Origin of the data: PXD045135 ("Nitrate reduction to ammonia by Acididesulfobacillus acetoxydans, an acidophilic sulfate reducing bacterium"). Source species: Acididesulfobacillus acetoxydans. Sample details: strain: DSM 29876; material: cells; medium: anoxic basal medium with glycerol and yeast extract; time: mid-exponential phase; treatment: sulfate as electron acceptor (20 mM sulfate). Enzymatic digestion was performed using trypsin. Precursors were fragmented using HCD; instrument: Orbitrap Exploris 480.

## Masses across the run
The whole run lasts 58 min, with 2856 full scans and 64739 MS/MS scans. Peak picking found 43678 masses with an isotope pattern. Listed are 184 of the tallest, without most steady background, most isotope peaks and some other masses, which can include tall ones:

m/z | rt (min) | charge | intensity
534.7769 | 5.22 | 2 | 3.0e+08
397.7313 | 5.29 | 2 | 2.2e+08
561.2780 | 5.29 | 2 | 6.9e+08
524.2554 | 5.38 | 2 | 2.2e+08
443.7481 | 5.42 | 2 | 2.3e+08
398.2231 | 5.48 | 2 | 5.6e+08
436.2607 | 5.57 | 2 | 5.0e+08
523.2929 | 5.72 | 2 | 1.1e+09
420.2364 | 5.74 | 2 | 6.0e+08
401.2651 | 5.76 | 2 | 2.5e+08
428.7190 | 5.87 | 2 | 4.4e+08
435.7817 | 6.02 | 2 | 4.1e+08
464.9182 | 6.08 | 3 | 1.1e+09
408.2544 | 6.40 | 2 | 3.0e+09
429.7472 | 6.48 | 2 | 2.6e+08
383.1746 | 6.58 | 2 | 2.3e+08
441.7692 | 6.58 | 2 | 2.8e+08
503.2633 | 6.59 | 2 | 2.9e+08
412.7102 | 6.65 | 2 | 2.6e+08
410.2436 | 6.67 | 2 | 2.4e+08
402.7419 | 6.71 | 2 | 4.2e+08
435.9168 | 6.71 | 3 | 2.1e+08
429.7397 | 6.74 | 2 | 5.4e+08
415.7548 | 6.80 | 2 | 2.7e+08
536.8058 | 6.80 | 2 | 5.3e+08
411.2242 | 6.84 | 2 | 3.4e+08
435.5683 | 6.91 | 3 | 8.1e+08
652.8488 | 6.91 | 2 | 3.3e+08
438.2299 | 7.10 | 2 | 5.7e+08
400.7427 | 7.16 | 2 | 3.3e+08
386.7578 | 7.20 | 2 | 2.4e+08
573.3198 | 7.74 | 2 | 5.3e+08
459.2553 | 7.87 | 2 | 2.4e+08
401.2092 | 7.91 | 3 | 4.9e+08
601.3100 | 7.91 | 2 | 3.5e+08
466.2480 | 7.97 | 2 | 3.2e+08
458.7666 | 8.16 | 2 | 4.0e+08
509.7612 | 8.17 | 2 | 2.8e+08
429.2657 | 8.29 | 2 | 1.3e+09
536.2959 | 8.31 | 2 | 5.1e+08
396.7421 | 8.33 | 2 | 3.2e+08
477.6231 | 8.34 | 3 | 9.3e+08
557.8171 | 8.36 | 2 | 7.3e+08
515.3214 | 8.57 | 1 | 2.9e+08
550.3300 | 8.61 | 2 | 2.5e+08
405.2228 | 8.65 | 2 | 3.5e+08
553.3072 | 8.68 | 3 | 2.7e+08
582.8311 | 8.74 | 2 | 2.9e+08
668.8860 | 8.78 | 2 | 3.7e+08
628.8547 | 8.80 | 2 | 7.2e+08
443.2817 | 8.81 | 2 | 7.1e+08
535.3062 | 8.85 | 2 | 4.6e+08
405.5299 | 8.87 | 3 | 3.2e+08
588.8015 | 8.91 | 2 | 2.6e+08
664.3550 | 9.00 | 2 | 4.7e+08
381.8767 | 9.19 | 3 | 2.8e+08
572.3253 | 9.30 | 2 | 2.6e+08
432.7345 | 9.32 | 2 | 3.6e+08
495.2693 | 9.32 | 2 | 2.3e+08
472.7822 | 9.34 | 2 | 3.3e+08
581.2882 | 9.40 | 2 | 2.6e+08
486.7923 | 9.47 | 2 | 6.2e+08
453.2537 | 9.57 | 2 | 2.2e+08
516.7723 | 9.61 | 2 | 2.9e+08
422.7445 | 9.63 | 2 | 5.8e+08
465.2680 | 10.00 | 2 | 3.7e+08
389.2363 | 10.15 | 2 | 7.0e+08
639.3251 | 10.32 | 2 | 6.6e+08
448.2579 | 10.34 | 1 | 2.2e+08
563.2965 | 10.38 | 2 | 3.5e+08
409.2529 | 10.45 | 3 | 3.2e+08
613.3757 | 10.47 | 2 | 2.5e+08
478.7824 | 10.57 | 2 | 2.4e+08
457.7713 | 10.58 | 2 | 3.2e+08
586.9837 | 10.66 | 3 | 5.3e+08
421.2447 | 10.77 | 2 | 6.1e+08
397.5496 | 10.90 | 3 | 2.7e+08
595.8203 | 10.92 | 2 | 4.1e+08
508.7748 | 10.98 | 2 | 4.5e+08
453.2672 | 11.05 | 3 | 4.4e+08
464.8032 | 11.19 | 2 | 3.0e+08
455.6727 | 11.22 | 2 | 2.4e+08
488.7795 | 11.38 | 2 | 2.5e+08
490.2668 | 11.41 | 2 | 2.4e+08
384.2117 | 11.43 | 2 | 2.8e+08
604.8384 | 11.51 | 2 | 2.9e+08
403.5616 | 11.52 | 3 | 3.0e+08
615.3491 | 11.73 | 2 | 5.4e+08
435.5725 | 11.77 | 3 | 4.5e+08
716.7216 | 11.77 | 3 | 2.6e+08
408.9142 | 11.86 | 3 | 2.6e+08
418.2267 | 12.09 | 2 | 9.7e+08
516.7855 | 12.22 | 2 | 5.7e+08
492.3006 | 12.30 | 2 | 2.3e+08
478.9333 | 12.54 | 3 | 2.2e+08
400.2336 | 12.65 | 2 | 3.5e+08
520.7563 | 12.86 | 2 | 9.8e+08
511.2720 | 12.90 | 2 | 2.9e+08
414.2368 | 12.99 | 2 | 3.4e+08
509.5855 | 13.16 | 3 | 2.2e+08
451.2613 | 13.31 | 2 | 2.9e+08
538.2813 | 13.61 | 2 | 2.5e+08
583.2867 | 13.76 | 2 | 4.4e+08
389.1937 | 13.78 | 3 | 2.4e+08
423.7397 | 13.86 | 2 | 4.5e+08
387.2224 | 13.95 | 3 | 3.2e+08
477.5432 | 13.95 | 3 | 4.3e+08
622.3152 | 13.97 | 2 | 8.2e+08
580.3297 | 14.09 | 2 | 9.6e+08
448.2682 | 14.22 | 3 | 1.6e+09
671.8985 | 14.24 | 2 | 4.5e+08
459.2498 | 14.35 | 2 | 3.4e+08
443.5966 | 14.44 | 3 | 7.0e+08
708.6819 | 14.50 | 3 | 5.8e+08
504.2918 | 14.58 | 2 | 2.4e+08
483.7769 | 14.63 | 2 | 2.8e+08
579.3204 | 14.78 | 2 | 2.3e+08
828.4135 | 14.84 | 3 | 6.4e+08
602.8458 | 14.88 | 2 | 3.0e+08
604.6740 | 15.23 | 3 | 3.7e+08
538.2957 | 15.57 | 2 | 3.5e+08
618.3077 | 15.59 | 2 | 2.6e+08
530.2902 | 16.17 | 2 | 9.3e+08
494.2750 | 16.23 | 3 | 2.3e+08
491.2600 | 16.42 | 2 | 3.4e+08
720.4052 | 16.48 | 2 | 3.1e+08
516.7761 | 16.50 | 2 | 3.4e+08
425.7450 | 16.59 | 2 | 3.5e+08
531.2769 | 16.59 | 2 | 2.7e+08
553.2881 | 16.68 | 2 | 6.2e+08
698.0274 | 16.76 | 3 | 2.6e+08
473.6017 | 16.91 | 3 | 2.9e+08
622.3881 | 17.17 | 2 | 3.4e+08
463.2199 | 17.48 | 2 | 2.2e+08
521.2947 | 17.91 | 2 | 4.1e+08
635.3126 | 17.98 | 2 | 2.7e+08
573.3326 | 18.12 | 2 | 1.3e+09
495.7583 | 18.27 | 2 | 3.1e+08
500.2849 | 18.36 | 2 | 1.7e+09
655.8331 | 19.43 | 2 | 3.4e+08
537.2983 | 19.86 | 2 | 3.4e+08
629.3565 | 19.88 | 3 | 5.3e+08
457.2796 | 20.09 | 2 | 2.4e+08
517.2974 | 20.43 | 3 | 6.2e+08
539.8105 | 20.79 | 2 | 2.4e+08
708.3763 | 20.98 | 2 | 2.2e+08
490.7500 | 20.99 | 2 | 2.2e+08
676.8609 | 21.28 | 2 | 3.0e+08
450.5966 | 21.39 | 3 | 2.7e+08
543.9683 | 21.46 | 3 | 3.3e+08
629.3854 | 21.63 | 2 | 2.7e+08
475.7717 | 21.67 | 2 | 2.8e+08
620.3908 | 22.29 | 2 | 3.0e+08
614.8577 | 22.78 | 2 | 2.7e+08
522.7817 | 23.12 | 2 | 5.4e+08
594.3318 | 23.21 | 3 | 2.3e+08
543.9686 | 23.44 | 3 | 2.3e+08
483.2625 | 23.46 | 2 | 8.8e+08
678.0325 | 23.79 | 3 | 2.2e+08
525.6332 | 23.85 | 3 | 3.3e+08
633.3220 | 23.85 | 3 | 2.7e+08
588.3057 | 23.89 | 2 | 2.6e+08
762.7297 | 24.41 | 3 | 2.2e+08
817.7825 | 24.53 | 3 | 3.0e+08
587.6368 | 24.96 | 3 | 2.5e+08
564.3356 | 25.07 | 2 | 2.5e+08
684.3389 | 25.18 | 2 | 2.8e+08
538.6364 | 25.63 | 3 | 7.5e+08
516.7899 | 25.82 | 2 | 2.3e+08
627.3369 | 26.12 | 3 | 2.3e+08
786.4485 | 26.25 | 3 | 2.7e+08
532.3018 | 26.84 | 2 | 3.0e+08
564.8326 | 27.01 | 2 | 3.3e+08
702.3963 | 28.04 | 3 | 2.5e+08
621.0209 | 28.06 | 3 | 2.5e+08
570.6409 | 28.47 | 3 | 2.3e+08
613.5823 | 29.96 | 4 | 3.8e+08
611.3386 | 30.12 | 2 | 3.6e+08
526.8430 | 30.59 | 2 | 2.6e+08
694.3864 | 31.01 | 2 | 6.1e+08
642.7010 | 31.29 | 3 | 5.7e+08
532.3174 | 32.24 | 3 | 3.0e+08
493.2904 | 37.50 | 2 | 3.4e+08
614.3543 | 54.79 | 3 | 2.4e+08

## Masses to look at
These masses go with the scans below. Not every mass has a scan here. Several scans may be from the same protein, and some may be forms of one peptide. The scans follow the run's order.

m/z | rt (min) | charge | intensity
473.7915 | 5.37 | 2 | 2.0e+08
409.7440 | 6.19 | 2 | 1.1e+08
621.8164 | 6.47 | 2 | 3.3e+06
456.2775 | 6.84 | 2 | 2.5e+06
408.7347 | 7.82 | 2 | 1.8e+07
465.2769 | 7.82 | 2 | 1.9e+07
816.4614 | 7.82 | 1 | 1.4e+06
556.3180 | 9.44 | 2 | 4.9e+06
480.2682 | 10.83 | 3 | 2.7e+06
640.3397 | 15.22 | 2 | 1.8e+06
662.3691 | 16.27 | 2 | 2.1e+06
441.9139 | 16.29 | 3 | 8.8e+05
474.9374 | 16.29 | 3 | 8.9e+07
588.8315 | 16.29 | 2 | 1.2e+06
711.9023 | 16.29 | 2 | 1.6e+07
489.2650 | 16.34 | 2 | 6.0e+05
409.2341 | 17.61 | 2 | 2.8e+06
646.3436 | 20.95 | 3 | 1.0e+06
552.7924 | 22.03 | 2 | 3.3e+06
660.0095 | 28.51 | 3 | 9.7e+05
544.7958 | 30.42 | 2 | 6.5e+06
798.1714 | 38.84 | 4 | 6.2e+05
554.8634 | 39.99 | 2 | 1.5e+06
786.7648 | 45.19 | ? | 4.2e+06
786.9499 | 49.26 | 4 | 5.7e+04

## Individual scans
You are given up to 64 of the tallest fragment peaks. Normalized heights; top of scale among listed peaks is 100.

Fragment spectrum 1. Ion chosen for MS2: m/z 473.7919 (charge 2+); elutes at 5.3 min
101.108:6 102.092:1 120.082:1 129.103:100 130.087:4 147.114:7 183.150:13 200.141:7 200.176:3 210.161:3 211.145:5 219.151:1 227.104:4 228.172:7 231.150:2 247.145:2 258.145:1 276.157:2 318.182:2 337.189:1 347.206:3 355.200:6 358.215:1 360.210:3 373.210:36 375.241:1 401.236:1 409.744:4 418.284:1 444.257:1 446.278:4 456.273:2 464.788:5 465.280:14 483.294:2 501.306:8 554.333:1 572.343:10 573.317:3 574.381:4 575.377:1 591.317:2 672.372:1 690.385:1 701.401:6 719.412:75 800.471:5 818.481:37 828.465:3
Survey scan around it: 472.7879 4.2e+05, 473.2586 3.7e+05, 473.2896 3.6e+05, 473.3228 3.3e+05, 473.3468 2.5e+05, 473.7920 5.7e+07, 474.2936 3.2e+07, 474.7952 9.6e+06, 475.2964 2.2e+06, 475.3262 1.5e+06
Assigned peaks:
ion	m/z
y1	147.114
y2	276.157
y3	373.210
y4	501.306
y5	572.343
y6	719.412
y6^2	360.210
y7	818.481
y7^2	409.744
b2	228.172
b3	375.241
b4	446.278
b7	800.471
y1-18	129.103
y1-17	130.087
y2-18	258.145
y3-18	355.200
y4-18	483.294
y5-18	554.333
y6-18	701.401
y7-17^2	401.236
b2-18	210.161
b2-17	211.145
b3-17	358.215
a1	101.108
a2	200.176
a4	418.284
precursor-18^2	464.788
precursor-17^2	465.280
int AK	200.141
int VF-28	219.151
int PE	227.104
int VF	247.145
int VFA	318.182
immonium F	120.082
Best hit: KVFAKPEK
Reliability: very high, 99%
Protein: Ferritin- like diiron domain protein (DEACI_0923, A0A8S0WWG6)

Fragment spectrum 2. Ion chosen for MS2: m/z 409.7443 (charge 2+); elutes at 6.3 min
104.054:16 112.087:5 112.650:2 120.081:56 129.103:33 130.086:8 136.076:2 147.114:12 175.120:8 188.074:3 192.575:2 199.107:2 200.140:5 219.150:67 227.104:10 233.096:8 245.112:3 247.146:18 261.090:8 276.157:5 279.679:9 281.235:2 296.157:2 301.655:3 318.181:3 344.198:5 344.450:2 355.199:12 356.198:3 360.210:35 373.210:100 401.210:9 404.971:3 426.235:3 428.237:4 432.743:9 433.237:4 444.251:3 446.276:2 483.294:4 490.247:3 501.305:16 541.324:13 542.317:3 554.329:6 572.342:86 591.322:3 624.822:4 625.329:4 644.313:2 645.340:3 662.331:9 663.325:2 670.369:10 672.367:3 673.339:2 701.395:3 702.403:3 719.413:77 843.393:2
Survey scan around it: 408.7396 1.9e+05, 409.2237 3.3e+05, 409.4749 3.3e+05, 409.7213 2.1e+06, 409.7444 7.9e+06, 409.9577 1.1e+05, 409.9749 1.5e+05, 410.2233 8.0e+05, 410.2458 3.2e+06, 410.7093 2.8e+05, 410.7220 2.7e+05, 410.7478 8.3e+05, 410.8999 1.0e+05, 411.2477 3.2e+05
Against scan 1, the neutral mass is about 128.10 Da lighter. The peaks in common include that scan's y1, y2, y3, y4, y5, y6 and y6^2. Moved by the same mass: that scan's b3 to 247.146 (b2 here), b4 to 318.181 (b3 here).
Assigned peaks:
ion	m/z
y1	147.114
y2	276.157
y3	373.210
y4	501.305
y5	572.342
y6	719.413
y6^2	360.210
b2	247.146
b3	318.181
b4	446.276
y1-18	129.103
y1-17	130.086
y3-18	355.199
y4-18	483.294
y5-18	554.329
y6-18	701.395
a2	219.150
int PE-28	199.107
int AK	200.140
int PE	227.104
int AKPE	426.235
immonium F	120.081
Best hit: VFAKPEK
Reliability: very high, 99%
Protein: Ferritin- like diiron domain protein (DEACI_0923, A0A8S0WWG6)

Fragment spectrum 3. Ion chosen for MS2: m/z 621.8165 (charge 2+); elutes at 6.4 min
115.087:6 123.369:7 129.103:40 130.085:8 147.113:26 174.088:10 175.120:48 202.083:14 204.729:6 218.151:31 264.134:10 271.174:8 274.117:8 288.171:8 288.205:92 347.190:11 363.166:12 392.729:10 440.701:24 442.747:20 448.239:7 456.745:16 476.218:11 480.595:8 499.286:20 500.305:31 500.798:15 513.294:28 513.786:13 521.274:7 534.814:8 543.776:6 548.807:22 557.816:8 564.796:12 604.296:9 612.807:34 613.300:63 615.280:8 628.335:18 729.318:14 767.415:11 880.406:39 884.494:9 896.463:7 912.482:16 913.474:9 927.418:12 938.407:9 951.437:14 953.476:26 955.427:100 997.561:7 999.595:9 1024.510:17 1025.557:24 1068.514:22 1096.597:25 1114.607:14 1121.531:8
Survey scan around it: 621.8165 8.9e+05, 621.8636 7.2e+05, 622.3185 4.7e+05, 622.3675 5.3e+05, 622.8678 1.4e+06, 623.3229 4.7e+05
Assigned peaks:
ion	m/z
y1	175.120
y2	288.205
y5	628.335
y6^2	392.729
y7	913.474
y9^2	521.274
y10^2	564.796
b2	202.083
b6	615.280
b7	729.318
b9	955.427
b10	1068.514
y2-17	271.174
y6-17	767.415
y7-17	896.463
y7-18^2	448.239
y8-17	953.476
y9-17	1024.510
b9-17	938.407
a2	174.088
precursor-18^2	612.807
precursor-17^2	613.300
Best hit: NSAGERNPELR
Reliability: very high, 99%
Protein: Predicted metal-binding protein (DUF2103) (DEACI_1822, A0A8S0W7V3)

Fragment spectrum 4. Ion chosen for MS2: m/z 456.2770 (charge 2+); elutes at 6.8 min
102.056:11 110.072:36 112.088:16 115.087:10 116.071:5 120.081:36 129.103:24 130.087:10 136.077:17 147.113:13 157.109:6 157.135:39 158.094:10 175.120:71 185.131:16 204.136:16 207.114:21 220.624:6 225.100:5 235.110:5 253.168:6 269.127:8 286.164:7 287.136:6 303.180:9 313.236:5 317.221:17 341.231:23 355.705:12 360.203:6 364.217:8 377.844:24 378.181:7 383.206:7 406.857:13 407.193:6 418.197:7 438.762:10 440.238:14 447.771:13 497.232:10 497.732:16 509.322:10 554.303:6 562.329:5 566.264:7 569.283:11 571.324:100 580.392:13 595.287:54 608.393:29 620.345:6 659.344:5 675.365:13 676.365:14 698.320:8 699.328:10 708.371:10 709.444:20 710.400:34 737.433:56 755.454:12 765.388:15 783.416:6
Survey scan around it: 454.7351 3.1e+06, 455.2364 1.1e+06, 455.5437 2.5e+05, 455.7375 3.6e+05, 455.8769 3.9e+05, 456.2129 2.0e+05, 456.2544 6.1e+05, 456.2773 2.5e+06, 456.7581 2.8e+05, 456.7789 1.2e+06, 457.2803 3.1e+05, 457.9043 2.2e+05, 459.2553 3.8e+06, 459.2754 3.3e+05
Assigned peaks:
ion	m/z
y1	175.120
y5	571.324
y5^2	286.164
y6^2	364.217
b2	185.131
b3	341.231
b5	509.322
b6	608.393
b7	737.433
y1-18	157.109
y1-17	158.094
y2-17	287.136
y6-17	710.400
y6-17^2	355.705
a2	157.135
a3	313.236
a6	580.392
a7	709.444
immonium E	102.056
immonium R-17	112.088
Best hit: AIRPAVER
Reliability: very high, 98%
Protein: Methyltetrahydrofolate:corrinoid/iron-sulfur protein methyltransferase (DEACI_1271, A0A8S0W2D1)
Apparently also in the isolation window: RPEPDLGK, 2+, precursor 456.25. Ions: y1 147.113, y2 204.136, y3 317.221, b3 383.206, b5 595.287, b6 708.371

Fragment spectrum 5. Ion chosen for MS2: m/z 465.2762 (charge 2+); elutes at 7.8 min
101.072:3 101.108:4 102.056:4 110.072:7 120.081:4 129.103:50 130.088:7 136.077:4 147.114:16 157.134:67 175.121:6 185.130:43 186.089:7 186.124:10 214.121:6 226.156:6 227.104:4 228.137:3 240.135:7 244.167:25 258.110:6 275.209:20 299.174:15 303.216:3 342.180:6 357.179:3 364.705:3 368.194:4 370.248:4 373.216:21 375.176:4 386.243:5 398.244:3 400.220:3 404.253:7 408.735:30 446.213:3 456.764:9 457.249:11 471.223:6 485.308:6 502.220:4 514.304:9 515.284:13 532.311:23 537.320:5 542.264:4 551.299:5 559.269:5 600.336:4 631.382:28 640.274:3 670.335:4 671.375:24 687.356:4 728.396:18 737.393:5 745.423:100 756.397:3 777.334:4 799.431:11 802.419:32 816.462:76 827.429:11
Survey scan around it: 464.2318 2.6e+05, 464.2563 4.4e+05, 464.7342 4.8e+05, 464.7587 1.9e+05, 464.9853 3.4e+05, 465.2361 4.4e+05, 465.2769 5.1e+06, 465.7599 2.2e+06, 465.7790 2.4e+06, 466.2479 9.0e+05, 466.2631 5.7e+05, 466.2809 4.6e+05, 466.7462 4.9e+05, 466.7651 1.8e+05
Assigned peaks:
ion	m/z
y1	147.114
y2	275.209
y3	404.253
y4	532.311
y5	631.382
y6	745.423
y6^2	373.216
y7	816.462
y7^2	408.735
b2	185.130
b3	299.174
b4	398.244
y1-18	129.103
y1-17	130.088
y3-18	386.243
y4-18	514.304
y4-17	515.284
y6-17	728.396
y6-17^2	364.705
y7-17	799.431
y7-17^2	400.220
a2	157.134
a4	370.248
precursor-17^2	456.764
int AN	186.089
int NV-28	186.124
int NV	214.121
int VQ	228.137
int QE	258.110
int NVQ	342.180
int VQE	357.179
int NVQE	471.223
immonium Q	101.072
immonium K	101.108
immonium E	102.056
Best hit: LANVQEKK
Reliability: very high, 99%
Protein: Ferritin- like diiron domain protein (DEACI_0923, A0A8S0WWG6)

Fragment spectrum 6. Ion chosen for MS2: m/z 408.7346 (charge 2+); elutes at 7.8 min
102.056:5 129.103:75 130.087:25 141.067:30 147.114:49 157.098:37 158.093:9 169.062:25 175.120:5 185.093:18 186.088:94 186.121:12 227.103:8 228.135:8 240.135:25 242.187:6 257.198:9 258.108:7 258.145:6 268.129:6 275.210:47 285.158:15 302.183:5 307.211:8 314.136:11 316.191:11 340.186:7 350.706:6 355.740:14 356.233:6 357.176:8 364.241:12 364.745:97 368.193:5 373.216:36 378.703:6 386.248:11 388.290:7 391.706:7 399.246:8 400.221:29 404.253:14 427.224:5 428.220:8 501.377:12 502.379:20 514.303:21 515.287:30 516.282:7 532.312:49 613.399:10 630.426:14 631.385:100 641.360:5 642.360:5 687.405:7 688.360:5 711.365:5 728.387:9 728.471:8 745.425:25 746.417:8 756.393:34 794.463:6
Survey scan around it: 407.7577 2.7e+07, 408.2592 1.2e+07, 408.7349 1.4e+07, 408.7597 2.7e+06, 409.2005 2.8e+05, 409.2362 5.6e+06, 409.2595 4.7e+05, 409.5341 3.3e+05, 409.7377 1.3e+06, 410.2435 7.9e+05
Compared with scan 5, this peptide measures about 113.08 Da lighter. The two peak together, so the shorter may have broken off the longer in the ion source. The peaks in common include that scan's y1, y2, y3, y4, y5, y6 and y6^2. Moved by the same mass: scan 5's b3 to 186.088 (b2 here), b4 to 285.158 (b3 here).
Assigned peaks:
ion	m/z
y1	147.114
y2	275.210
y3	404.253
y4	532.312
y5	631.385
y5^2	316.191
y6	745.425
y6^2	373.216
b2	186.088
b3	285.158
y1-18	129.103
y1-17	130.087
y2-18	257.198
y4-18	514.303
y4-17	515.287
y4-17^2	258.145
b2-17	169.062
b3-17	268.129
a2	158.093
precursor-17^2	400.221
int VQ	228.135
int QE	258.108
int VQE	357.176
immonium E	102.056
Best hit: ANVQEKK
Reliability: very high, 99%
Protein: Ferritin- like diiron domain protein (DEACI_0923, A0A8S0WWG6)

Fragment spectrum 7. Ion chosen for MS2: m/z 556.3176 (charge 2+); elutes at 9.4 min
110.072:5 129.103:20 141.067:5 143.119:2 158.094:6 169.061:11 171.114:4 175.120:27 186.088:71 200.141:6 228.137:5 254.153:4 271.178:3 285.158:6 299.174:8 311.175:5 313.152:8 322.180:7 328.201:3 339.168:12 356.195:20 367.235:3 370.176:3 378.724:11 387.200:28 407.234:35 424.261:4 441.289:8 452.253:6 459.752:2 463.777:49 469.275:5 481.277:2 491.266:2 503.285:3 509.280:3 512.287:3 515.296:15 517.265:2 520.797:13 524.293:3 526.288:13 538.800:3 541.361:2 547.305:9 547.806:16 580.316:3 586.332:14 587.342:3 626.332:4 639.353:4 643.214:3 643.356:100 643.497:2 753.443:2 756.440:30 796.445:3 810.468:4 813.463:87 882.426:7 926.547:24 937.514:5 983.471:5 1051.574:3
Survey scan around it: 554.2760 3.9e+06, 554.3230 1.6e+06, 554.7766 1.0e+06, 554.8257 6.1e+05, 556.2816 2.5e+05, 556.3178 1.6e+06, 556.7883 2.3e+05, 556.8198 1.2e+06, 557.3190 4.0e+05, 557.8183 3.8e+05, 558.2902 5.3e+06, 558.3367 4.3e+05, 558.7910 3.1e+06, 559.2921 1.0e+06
Assigned peaks:
ion	m/z
y1	175.120
y3	387.200
y4	515.296
y5	586.332
y6	643.356
y6^2	322.180
y7	756.440
y7^2	378.724
y8	813.463
y8^2	407.234
y9	926.547
y9^2	463.777
y10^2	520.797
b2	186.088
b3	299.174
b4	356.195
b5	469.275
b10	937.514
y3-17	370.176
y5-17^2	285.158
y6-17	626.332
y10-17^2	512.287
b2-17	169.061
b4-17	339.168
b5-17	452.253
b7-17	580.316
a2	158.094
a3	271.178
a4	328.201
precursor-17^2	547.806
int LG-28	143.119
int LG	171.114
int AK	200.141
int NL	228.137
Best hit: ANLGLGAKPDR
Reliability: very high, 99%
Protein: Predicted metal-binding protein (DUF2103) (DEACI_1822, A0A8S0W7V3)

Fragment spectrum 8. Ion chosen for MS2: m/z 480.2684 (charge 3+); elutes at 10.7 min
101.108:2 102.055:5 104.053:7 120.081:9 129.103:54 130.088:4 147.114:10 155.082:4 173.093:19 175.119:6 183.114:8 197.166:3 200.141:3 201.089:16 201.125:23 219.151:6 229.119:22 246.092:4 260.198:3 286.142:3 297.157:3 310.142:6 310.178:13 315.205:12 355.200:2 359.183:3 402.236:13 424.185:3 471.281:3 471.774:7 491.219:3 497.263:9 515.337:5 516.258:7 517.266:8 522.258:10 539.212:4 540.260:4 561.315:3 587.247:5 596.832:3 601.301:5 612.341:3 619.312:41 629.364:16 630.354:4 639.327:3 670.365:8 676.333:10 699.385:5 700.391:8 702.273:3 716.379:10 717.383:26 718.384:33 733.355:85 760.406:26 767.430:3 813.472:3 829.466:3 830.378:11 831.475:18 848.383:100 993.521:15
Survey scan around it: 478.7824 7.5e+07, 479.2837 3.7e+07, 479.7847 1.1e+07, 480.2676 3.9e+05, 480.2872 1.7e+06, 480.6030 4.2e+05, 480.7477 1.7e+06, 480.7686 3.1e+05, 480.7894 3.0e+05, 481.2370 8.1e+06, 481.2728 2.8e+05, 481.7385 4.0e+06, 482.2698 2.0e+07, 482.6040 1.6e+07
Assigned peaks:
ion	m/z
y1	175.119
y3	540.260
y4	639.327
y5	767.430
y7	993.521
y7^2	497.263
y8^2	561.315
y9^2	596.832
y10^2	670.365
y2-18	359.183
a2	219.151
immonium K	101.108
immonium E	102.055
immonium F	120.081
Best hit: VFAKPEKVYW[+15.9949]R
Reliability: low, 40%
Protein: Ferritin- like diiron domain protein (DEACI_0923, A0A8S0WWG6), if the peptide is right

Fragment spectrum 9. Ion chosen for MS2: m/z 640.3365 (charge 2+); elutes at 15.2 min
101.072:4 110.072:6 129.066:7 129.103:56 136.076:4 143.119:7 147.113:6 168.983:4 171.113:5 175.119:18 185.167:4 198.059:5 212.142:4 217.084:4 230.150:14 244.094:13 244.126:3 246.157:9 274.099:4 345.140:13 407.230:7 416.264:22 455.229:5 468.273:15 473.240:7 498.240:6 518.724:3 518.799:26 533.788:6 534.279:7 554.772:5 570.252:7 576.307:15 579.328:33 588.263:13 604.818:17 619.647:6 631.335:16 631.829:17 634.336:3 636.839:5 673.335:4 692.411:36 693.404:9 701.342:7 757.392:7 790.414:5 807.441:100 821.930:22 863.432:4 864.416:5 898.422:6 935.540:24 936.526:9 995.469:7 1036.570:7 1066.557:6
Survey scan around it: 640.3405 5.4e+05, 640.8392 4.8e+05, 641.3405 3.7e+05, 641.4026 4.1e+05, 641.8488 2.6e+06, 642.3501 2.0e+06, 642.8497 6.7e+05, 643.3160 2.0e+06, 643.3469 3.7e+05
Assigned peaks:
ion	m/z
y1	175.119
y2	246.157
y4	416.264
y5	579.328
y6	692.411
y7	807.441
y8	935.540
y8^2	468.273
y9	1036.570
y9^2	518.799
y10^2	576.307
y11^2	604.818
b2	129.066
b3	244.094
b4	345.140
b5	473.240
b6	588.263
b7	701.342
b8	864.416
y7-17	790.414
b5-18	455.229
b6-18	570.252
a2	101.072
precursor-18^2	631.335
precursor-17^2	631.829
int GI-28	143.119
int GI	171.113
int TK-18	212.142
int DT	217.084
int TK	230.150
immonium Y	136.076
Best hit: AGDTKDLYGIAR
Reliability: very high, 99%
Protein: CRISPR-associated protein, TM1812 family (DEACI_0123, A0A8S0VYA6)

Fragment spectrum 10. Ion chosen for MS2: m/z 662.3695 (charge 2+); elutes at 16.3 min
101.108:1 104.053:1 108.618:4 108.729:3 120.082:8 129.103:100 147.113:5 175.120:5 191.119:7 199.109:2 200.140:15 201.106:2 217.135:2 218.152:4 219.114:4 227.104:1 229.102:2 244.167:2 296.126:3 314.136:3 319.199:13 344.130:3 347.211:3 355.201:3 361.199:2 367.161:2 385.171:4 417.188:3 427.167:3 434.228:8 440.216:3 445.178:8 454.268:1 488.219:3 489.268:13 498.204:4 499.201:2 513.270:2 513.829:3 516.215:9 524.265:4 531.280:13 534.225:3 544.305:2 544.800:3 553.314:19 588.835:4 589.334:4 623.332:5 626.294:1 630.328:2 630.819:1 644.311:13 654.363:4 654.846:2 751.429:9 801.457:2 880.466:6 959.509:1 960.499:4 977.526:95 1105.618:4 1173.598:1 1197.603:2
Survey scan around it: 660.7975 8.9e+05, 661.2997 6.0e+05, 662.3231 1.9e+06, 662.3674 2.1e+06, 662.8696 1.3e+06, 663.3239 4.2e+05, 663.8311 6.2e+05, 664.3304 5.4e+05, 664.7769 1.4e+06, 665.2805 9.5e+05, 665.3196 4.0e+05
Assigned peaks:
ion	m/z
y1	175.120
y2	361.199
y3	524.265
y4	623.332
y5	751.429
y6	880.466
y7	977.526
y7^2	489.268
y8	1105.618
y8^2	553.314
y9^2	588.835
b2	219.114
b3	347.211
y7-18	959.509
y7-17	960.499
y8-18^2	544.305
y8-17^2	544.800
b2-18	201.106
a2	191.119
int PE-28	199.109
int AK	200.140
int PE	227.104
int KPE	355.201
int PEKV	454.268
immonium K	101.108
immonium F	120.082
y9^2 isotope	589.334
Best hit: FAKPEKVYWR
Reliability: very high, 99%
Protein: Ferritin- like diiron domain protein (DEACI_0923, A0A8S0WWG6)

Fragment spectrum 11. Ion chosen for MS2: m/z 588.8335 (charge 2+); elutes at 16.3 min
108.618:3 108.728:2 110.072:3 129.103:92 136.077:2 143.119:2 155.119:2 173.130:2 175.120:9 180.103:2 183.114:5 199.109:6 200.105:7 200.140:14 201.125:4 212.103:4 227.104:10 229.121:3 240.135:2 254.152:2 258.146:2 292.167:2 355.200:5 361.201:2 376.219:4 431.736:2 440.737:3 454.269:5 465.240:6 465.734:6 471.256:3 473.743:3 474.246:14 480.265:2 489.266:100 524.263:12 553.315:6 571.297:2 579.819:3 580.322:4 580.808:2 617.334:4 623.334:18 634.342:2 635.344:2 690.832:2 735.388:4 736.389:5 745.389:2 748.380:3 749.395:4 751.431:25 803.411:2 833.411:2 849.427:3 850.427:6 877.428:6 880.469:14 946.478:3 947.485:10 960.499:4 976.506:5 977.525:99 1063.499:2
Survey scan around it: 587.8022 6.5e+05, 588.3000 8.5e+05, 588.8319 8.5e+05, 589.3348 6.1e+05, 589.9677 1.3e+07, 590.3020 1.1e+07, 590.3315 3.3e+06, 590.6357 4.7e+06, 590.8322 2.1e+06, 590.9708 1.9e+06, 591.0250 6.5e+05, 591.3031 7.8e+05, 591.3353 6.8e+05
Compared with scan 10, this peptide measures about 147.07 Da lighter. The two peak together, so the shorter may have broken off the longer in the ion source. The peaks in common include that scan's y2, y3, y4, y5, y6, y7, y7^2 and y8^2. Moved by the same mass: that scan's b3 to 200.140 (b2 here).
Assigned peaks:
ion	m/z
y1	175.120
y2	361.201
y3	524.263
y4	623.334
y5	751.431
y5^2	376.219
y6	880.469
y6^2	440.737
y7	977.525
y7^2	489.266
y8^2	553.315
b2	200.140
y6-18^2	431.736
y7-17	960.499
y7-18^2	480.265
b2-17	183.114
precursor-17^2	580.322
int PE-28	199.109
int PE	227.104
int EK-18	240.135
int EK	258.146
int KPE	355.200
int PEKV	454.269
int PEKVY	617.334
int PEKVYW	803.411
immonium Y	136.077
Best hit: AKPEKVYWR
Reliability: very high, 99%
Protein: Ferritin- like diiron domain protein (DEACI_0923, A0A8S0WWG6)

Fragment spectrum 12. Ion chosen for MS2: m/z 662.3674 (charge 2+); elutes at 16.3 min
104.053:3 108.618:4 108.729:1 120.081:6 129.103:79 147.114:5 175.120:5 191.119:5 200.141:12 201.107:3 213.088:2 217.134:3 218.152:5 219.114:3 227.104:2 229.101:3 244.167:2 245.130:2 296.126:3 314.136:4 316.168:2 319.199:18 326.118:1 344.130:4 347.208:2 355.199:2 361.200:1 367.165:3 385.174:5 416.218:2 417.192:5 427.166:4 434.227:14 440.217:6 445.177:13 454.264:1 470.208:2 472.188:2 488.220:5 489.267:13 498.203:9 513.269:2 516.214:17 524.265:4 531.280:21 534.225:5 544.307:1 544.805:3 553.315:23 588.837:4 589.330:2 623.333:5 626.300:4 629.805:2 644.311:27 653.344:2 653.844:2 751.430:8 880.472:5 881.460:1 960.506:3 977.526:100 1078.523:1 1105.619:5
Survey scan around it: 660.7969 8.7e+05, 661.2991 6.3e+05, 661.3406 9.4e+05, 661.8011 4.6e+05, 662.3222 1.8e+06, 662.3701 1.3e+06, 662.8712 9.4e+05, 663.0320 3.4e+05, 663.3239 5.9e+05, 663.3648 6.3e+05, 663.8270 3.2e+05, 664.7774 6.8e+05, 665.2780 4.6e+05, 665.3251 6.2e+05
The same precursor as scan 10 and at about the same time. The peaks in common include that scan's y4, y5, y6, y7, y7^2, y8, y8^2 and y9^2.
Assigned peaks:
ion	m/z
y1	175.120
y2	361.200
y3	524.265
y4	623.333
y5	751.430
y6	880.472
y7	977.526
y7^2	489.267
y8	1105.619
y8^2	553.315
y9^2	588.837
b2	219.114
b3	347.208
y7-17	960.506
y8-18^2	544.307
y8-17^2	544.805
a2	191.119
int KPE	355.199
immonium F	120.081
Best hit: FAKPEKVYWR
Reliability: very high, 99%
Protein: Ferritin- like diiron domain protein (DEACI_0923, A0A8S0WWG6)

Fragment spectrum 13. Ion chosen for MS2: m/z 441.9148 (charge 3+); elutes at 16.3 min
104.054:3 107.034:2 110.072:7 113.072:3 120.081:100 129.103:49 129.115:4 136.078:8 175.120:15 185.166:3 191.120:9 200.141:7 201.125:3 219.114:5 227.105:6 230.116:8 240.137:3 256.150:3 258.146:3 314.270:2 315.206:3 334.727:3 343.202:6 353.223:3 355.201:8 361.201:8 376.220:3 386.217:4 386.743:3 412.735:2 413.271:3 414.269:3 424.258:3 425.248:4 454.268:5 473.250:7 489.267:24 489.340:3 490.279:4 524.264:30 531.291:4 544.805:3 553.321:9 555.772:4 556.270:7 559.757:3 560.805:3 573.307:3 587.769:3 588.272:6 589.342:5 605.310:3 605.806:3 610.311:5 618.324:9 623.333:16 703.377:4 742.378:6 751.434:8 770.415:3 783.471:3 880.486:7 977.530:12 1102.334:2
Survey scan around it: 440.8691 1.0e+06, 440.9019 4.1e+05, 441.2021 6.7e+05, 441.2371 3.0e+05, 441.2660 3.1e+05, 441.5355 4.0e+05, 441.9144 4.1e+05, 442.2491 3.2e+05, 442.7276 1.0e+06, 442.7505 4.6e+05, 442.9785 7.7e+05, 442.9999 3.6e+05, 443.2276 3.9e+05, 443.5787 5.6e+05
Same neutral mass as scan 10, at another charge and at about the same time. Shared peaks include scan 10's y1, y2, y3, y4, y5, y7, y7^2 and y8^2.
Assigned peaks:
ion	m/z
y1	175.120
y2	361.201
y3	524.264
y4	623.333
y5	751.434
y5^2	376.220
y7	977.530
y7^2	489.267
y8^2	553.321
b2	219.114
b5	573.307
y8-17^2	544.805
a2	191.120
int AK	200.141
int PE	227.105
int EK-18	240.137
int EK	258.146
int KPE	355.201
int PEKV	454.268
immonium F	120.081
immonium R	129.115
immonium Y	136.078
Best hit: FAKPEKVYWR
Reliability: very high, 99%
Protein: Ferritin- like diiron domain protein (DEACI_0923, A0A8S0WWG6)

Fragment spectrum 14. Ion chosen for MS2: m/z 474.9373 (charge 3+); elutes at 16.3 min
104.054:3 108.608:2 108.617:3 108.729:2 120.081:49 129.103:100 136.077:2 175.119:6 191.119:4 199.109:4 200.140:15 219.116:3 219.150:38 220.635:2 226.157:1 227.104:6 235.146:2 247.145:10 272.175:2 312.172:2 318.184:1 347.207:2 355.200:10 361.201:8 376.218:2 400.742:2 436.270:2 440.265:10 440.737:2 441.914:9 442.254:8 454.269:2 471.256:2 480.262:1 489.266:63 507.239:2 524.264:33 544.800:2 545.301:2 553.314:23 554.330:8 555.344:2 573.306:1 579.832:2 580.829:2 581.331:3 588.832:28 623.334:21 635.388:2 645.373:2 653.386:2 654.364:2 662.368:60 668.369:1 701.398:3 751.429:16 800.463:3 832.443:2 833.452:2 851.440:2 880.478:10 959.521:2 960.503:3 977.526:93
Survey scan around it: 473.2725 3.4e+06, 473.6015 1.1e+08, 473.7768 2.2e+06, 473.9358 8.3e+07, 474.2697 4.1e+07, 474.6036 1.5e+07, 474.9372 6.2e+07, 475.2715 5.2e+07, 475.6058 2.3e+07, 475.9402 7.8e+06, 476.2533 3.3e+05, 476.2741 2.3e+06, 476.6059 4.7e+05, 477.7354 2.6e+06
Against scan 10, this peptide measures about 99.07 Da heavier. The two peak together, so the shorter may have broken off the longer in the ion source. Recurring here: that scan's y3, y4, y5, y6, y7, y7^2, y8^2 and y9^2. Shifted by that mass: scan 10's b2 to 318.184 (b3 here).
Assigned peaks:
ion	m/z
y1	175.119
y2	361.201
y3	524.264
y4	623.334
y4^2	312.172
y5	751.429
y5^2	376.218
y6	880.478
y6^2	440.737
y7	977.526
y7^2	489.266
y8^2	553.314
y9^2	588.832
y10^2	662.368
y10^3	441.914
b2	247.145
b3	318.184
b7	800.463
b7^2	400.742
y3-17	507.239
y7-18	959.521
y7-17	960.503
y7-18^2	480.262
y8-17^2	544.800
y9-18^2	579.832
b6-18	654.364
a2	219.150
int FA-28	191.119
int PE-28	199.109
int AK	200.140
int FA	219.116
int KP	226.157
int PE	227.104
int FAK	347.207
int KPE	355.200
int PEKV	454.269
immonium F	120.081
immonium Y	136.077
y8-17^2 isotope	545.301
Best hit: VFAKPEKVYWR
Reliability: very high, 99%
Protein: Ferritin- like diiron domain protein (DEACI_0923, A0A8S0WWG6)

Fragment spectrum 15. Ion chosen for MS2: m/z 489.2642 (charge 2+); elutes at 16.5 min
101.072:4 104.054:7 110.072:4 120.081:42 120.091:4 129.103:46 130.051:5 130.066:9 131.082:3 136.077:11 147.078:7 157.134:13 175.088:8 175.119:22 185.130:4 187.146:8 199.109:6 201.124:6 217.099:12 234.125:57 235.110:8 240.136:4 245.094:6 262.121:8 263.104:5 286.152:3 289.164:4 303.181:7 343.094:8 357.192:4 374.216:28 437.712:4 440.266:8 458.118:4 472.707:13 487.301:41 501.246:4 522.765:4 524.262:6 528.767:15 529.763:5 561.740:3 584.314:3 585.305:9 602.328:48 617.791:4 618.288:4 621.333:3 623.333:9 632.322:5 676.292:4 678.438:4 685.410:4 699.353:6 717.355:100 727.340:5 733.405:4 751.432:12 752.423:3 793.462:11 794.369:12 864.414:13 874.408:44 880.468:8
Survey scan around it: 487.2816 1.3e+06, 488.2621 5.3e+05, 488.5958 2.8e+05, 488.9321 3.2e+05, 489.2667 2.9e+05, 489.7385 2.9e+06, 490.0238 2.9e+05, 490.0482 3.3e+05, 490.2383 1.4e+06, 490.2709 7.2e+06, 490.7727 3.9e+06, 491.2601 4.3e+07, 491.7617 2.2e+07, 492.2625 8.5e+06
Against scan 11, this peptide measures about 199.14 Da lighter. Recurring here: scan 11's y1, y3, y4, y5 and y6.
Assigned peaks:
ion	m/z
y1	175.119
y3	524.262
y4	623.333
y5	751.432
y6	880.468
a2	199.109
immonium Y	136.077
Best hit: PEKVYWR
Reliability: moderate, 80%
Protein: Ferritin- like diiron domain protein (DEACI_0923, A0A8S0WWG6), if the peptide is right

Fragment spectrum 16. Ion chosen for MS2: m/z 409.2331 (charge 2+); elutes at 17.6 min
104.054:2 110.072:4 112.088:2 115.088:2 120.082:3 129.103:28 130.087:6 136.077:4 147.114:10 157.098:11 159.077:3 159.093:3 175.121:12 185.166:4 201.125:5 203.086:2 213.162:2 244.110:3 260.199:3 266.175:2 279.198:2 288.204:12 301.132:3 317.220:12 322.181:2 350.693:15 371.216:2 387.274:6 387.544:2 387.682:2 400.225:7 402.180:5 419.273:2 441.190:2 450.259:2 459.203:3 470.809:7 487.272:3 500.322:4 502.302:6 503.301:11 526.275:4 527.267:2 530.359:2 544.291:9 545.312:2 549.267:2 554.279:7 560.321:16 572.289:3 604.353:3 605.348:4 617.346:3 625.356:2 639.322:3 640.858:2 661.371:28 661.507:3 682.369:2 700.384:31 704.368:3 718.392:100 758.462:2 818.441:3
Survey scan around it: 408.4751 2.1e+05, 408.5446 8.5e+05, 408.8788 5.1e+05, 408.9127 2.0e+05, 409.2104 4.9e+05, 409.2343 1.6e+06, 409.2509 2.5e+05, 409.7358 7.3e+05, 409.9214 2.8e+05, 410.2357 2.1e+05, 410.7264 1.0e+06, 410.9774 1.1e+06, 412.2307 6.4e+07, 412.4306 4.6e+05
Assigned peaks:
ion	m/z
y1	147.114
y2	260.199
y3	317.220
y4	503.301
y5	560.321
y6	661.371
y7	718.392
b2	157.098
y1-17	130.087
y6-18^2	322.181
y7-18	700.384
y7-18^2	350.693
a2	129.103
precursor-18^2	400.225
int GT	159.077
int GW	244.110
int GWG	301.132
int GTGW	402.180
immonium W	159.093
Best hit: VGTGWGIK
Reliability: very high, 99%
Protein: Sporulation protein YqfD (DEACI_1273, A0A8S0Y4Z4)

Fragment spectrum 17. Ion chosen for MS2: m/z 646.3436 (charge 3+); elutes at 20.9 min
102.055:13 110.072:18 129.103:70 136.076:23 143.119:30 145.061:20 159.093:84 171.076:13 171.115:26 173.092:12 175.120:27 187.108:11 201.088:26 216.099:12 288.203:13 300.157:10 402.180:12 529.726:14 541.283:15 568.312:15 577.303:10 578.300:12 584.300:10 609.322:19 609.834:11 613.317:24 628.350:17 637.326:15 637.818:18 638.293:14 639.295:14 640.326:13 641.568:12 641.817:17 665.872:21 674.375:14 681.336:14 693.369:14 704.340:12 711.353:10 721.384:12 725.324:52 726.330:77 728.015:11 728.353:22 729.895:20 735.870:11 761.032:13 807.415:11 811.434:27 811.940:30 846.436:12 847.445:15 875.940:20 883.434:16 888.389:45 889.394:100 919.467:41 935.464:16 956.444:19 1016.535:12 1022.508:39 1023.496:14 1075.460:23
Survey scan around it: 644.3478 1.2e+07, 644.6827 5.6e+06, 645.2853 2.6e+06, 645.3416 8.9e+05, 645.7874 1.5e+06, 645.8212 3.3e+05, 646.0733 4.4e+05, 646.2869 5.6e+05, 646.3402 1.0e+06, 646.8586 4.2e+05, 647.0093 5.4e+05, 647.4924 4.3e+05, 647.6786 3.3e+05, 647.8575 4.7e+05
Assigned peaks:
ion	m/z
y1	175.120
y10^2	609.322
y11^2	665.872
y12^2	729.895
y13^2	811.434
y14^2	875.940
y14^3	584.300
y15^2	919.467
y15^3	613.317
b2	187.108
y12-17^2	721.384
precursor-18^3	640.326
immonium E	102.055
immonium Y	136.076
y13^2 isotope	811.940
Best hit: VSEYQIKQDMVEVGRR
Reliability: high, 90%
Protein: Class II Aldolase and Adducin N-terminal domain protein (DEACI_1963, A0A8S0XWV4)
Apparently also in the isolation window: SGAWYSYNGER, 2+, precursor 645.28. Ions: b2 145.061, b3 216.099, b4 402.180, y5 638.293, y6 725.324, y7 888.389

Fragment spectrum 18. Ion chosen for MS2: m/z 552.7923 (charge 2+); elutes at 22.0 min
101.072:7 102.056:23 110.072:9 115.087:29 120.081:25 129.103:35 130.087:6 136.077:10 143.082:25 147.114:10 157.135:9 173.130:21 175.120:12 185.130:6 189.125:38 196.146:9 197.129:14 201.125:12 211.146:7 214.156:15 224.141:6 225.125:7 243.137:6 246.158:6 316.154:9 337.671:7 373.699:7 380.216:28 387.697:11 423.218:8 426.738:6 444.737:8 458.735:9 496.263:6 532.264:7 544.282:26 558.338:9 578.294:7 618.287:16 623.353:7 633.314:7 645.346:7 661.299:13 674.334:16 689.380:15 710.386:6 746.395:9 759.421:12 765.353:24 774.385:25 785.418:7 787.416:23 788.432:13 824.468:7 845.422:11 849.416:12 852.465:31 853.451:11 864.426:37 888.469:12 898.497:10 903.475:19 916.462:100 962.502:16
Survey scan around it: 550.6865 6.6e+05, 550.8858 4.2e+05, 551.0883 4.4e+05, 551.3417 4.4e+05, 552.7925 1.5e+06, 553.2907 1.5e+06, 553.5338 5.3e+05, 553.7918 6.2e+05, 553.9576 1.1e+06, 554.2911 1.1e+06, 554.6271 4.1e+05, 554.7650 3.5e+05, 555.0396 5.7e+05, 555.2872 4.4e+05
Assigned peaks:
ion	m/z
y2	189.125
y5	578.294
y7	849.416
y8	962.502
b2	143.082
b6	674.334
b6^2	337.671
b7	787.416
b8	916.462
b8^2	458.735
y7-64	785.418
b8-64	852.465
a2	115.087
a7	759.421
a8	888.469
precursor-17^2	544.282
immonium E	102.056
Best hit: AALDRM[+15.9949]LELG
Reliability: very high, 99%
Protein: Quinolinate synthase (nadA, A0A8S0X3A6)

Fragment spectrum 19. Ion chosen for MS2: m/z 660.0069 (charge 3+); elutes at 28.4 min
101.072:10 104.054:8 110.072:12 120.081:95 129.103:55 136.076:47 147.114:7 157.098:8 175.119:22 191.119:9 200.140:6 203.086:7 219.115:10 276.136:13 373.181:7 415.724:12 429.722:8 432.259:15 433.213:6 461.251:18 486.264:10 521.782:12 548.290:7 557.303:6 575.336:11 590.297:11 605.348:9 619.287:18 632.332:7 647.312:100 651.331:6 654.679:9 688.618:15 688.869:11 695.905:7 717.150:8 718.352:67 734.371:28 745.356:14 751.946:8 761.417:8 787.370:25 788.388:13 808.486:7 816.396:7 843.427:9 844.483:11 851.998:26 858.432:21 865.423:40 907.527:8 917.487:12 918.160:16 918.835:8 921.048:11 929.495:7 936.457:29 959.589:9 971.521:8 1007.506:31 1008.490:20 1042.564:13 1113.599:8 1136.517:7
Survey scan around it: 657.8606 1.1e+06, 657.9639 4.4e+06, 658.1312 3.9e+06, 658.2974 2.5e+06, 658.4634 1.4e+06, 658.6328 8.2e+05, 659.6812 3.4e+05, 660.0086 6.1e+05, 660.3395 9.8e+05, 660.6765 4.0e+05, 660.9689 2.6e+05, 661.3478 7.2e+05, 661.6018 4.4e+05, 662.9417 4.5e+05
Assigned peaks:
ion	m/z
y1	175.119
y4	461.251
y5	590.297
y6	647.312
y7	718.352
y8	865.423
y8^2	433.213
y9	936.457
y10	1007.506
y17^2	917.487
b7	745.356
b7^2	373.181
b8	858.432
b8^2	429.722
b9	971.521
b9^2	486.264
b10	1042.564
b10^2	521.782
b11	1113.599
b11^2	557.303
b11-18^2	548.290
int AF-28	191.119
int AF	219.115
int FAG	276.136
immonium Q	101.072
immonium F	120.081
Best hit: GSKTEQNLLAAFAGESQAR
Reliability: very high, 99%
Protein: Ferritin- like diiron domain protein (DEACI_0923, A0A8S0WWG6)

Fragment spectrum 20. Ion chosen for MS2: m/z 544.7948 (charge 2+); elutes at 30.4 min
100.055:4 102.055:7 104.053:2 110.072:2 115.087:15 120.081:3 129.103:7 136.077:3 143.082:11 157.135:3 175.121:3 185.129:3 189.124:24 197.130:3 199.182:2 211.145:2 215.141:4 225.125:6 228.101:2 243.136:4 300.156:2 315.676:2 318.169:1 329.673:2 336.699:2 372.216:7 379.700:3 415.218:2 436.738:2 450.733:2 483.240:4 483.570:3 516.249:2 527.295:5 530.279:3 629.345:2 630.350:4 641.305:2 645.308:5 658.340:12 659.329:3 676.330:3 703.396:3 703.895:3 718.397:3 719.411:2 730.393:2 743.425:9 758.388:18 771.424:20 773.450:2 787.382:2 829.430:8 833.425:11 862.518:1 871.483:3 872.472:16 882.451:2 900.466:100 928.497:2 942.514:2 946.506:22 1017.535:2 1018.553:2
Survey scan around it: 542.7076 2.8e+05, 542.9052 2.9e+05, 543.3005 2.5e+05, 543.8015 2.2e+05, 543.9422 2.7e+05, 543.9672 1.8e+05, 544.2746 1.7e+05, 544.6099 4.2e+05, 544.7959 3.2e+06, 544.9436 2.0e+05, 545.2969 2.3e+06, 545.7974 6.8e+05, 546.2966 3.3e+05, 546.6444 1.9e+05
Against scan 18, the neutral mass is about 15.99 Da lighter. The peaks in common include scan 18's b2 and y2. Moved by the same mass, divided by the ion's charge: that scan's b6 to 658.340, b6^2 to 329.673, b7 to 771.424, b8 to 900.466, b8^2 to 450.733.
Assigned peaks:
ion	m/z
y2	189.124
y3	318.169
y6	718.397
y7	833.425
y8	946.506
y9	1017.535
b2	143.082
b5	527.295
b6	658.340
b6^2	329.673
b7	771.424
b8	900.466
b8^2	450.733
y3-18	300.156
y8-18	928.497
b6-17	641.305
b8-18	882.451
a2	115.087
a7	743.425
a8	872.472
int AL-28	157.135
int AL	185.129
int LE-28	215.141
int LE-18	225.125
int LE	243.136
int RMLE	530.279
immonium E	102.055
immonium M	104.053
Best hit: AALDRMLELG
Reliability: very high, 99%
Protein: Quinolinate synthase (nadA, A0A8S0X3A6)

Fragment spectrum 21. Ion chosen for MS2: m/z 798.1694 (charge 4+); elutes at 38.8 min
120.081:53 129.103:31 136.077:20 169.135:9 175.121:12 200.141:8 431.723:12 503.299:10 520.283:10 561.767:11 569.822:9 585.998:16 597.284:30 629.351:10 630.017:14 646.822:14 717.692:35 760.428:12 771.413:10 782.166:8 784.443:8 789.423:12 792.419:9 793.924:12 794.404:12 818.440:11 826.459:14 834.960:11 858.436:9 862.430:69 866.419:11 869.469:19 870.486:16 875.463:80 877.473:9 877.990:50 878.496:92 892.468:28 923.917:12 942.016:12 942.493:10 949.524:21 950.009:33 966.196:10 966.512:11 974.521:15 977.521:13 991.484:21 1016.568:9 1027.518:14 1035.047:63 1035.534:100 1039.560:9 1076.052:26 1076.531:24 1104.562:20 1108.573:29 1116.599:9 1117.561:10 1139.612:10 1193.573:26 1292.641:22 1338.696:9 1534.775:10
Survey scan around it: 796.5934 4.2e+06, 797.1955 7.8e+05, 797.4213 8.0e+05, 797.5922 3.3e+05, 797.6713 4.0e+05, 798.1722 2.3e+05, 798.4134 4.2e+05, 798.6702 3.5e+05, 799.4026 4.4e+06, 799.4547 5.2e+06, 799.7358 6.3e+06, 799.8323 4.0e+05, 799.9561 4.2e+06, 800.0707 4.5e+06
Assigned peaks:
ion	m/z
y1	175.121
y4	503.299
y7	818.440
y8	875.463
y9	974.521
y22^3	862.430
b14^2	834.960
b15^2	892.468
b16^2	942.016
b17^2	977.521
b18^2	1035.047
b19^2	1108.573
y8-17	858.436
y10-17	1104.562
precursor-17^4	793.924
immonium F	120.081
immonium Y	136.077
Best hit: AVILAHYYQRPEVQDVADFVGDSLQLSR
Reliability: high, 90%
Protein: Quinolinate synthase (nadA, A0A8S0X3A6)

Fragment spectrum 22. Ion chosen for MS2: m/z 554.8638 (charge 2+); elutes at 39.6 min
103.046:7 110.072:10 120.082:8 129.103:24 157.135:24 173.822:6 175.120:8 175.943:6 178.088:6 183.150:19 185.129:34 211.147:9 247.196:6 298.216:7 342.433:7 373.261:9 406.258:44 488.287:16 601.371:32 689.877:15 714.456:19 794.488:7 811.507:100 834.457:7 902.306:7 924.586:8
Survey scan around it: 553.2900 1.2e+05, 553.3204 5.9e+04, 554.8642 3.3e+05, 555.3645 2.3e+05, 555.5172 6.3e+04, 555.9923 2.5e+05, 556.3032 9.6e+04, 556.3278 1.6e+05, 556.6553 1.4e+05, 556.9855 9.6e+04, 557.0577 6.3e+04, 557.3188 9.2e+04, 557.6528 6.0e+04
Assigned peaks:
ion	m/z
y1	175.120
y3	373.261
y4	488.287
y5	601.371
y6	714.456
y7	811.507
y7^2	406.258
y8	924.586
b2	185.129
b3	298.216
y7-17	794.488
a2	157.135
int LP-28	183.150
int LP	211.147
Best hit: ALLPILDVVR
Reliability: very high, 99%
Protein: CRISPR-associated protein, TM1812 family (DEACI_0123, A0A8S0VYA6)

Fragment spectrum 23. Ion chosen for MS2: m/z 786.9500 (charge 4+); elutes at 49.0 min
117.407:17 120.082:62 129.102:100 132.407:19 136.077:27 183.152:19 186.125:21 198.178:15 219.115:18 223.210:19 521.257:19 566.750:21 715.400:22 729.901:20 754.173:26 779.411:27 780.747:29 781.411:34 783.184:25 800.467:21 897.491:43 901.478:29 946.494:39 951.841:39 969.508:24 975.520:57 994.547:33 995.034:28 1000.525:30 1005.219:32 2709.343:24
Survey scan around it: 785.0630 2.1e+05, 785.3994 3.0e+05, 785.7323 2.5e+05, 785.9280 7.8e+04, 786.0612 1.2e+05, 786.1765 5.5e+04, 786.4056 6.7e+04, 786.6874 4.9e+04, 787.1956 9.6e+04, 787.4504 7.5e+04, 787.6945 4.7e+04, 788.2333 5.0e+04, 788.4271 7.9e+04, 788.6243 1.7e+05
Assigned peaks: -
Best hit: no confident match

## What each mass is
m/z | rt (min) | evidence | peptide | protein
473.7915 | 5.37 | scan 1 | KVFAKPEK | Ferritin- like diiron domain protein (A0A8S0WWG6)
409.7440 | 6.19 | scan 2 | VFAKPEK | Ferritin- like diiron domain protein (A0A8S0WWG6)
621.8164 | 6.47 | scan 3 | NSAGERNPELR | Predicted metal-binding protein (DUF2103) (A0A8S0W7V3)
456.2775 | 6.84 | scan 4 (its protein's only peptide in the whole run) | AIRPAVER | Methyltetrahydrofolate:corrinoid/iron-sulfur protein methyltransferase (A0A8S0W2D1) (rests on one peptide)
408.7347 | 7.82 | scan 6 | ANVQEKK | Ferritin- like diiron domain protein (A0A8S0WWG6)
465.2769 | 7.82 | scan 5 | LANVQEKK | Ferritin- like diiron domain protein (A0A8S0WWG6)
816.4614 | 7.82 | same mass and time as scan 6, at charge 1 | ANVQEKK | Ferritin- like diiron domain protein (A0A8S0WWG6)
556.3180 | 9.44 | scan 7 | ANLGLGAKPDR | Predicted metal-binding protein (DUF2103) (A0A8S0W7V3)
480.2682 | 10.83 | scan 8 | VFAKPEKVYW[+15.9949]R (only a guess) | Ferritin- like diiron domain protein (A0A8S0WWG6), if the peptide is right
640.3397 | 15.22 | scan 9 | AGDTKDLYGIAR | CRISPR-associated protein, TM1812 family (A0A8S0VYA6)
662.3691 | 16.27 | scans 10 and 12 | FAKPEKVYWR | Ferritin- like diiron domain protein (A0A8S0WWG6)
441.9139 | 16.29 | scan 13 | FAKPEKVYWR | Ferritin- like diiron domain protein (A0A8S0WWG6)
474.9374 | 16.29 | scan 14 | VFAKPEKVYWR | Ferritin- like diiron domain protein (A0A8S0WWG6)
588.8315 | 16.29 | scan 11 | AKPEKVYWR | Ferritin- like diiron domain protein (A0A8S0WWG6)
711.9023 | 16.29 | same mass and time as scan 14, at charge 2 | VFAKPEKVYWR | Ferritin- like diiron domain protein (A0A8S0WWG6)
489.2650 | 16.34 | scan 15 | PEKVYWR (uncertain) | Ferritin- like diiron domain protein (A0A8S0WWG6), if the peptide is right
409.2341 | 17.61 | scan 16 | VGTGWGIK | Sporulation protein YqfD (A0A8S0Y4Z4)
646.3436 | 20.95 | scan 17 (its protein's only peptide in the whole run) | VSEYQIKQDMVEVGRR | Class II Aldolase and Adducin N-terminal domain protein (A0A8S0XWV4) (rests on one peptide)
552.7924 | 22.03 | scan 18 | AALDRM[+15.9949]LELG | nadA
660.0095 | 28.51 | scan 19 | GSKTEQNLLAAFAGESQAR | Ferritin- like diiron domain protein (A0A8S0WWG6)
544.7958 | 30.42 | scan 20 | AALDRMLELG | nadA
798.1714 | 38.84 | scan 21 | AVILAHYYQRPEVQDVADFVGDSLQLSR | nadA
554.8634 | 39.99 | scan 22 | ALLPILDVVR | CRISPR-associated protein, TM1812 family (A0A8S0VYA6)
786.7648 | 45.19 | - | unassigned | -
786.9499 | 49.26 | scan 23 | unassigned | -

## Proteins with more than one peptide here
- Scans 1, 2, 5, 6, 10, 11, 12, 13, 14 and 19: 8 peptides of Ferritin- like diiron domain protein (DEACI_0923, A0A8S0WWG6). These scans cover residues 5-23 and 125-143 of its 177 residues. Scans 8 and 15 may belong here too.
- Scans 3 and 7: 2 peptides of Predicted metal-binding protein (DUF2103) (DEACI_1822, A0A8S0W7V3). These scans cover residues 111-121 and 164-174 of its 275 residues.
- Scans 9 and 22: 2 peptides of CRISPR-associated protein, TM1812 family (DEACI_0123, A0A8S0VYA6). These scans cover residues 204-215 and 282-291 of its 603 residues.
- Scans 18, 20 and 21: 2 peptides of Quinolinate synthase (nadA, A0A8S0X3A6). These scans cover residues 26-53 and 300-309 of its 309 residues.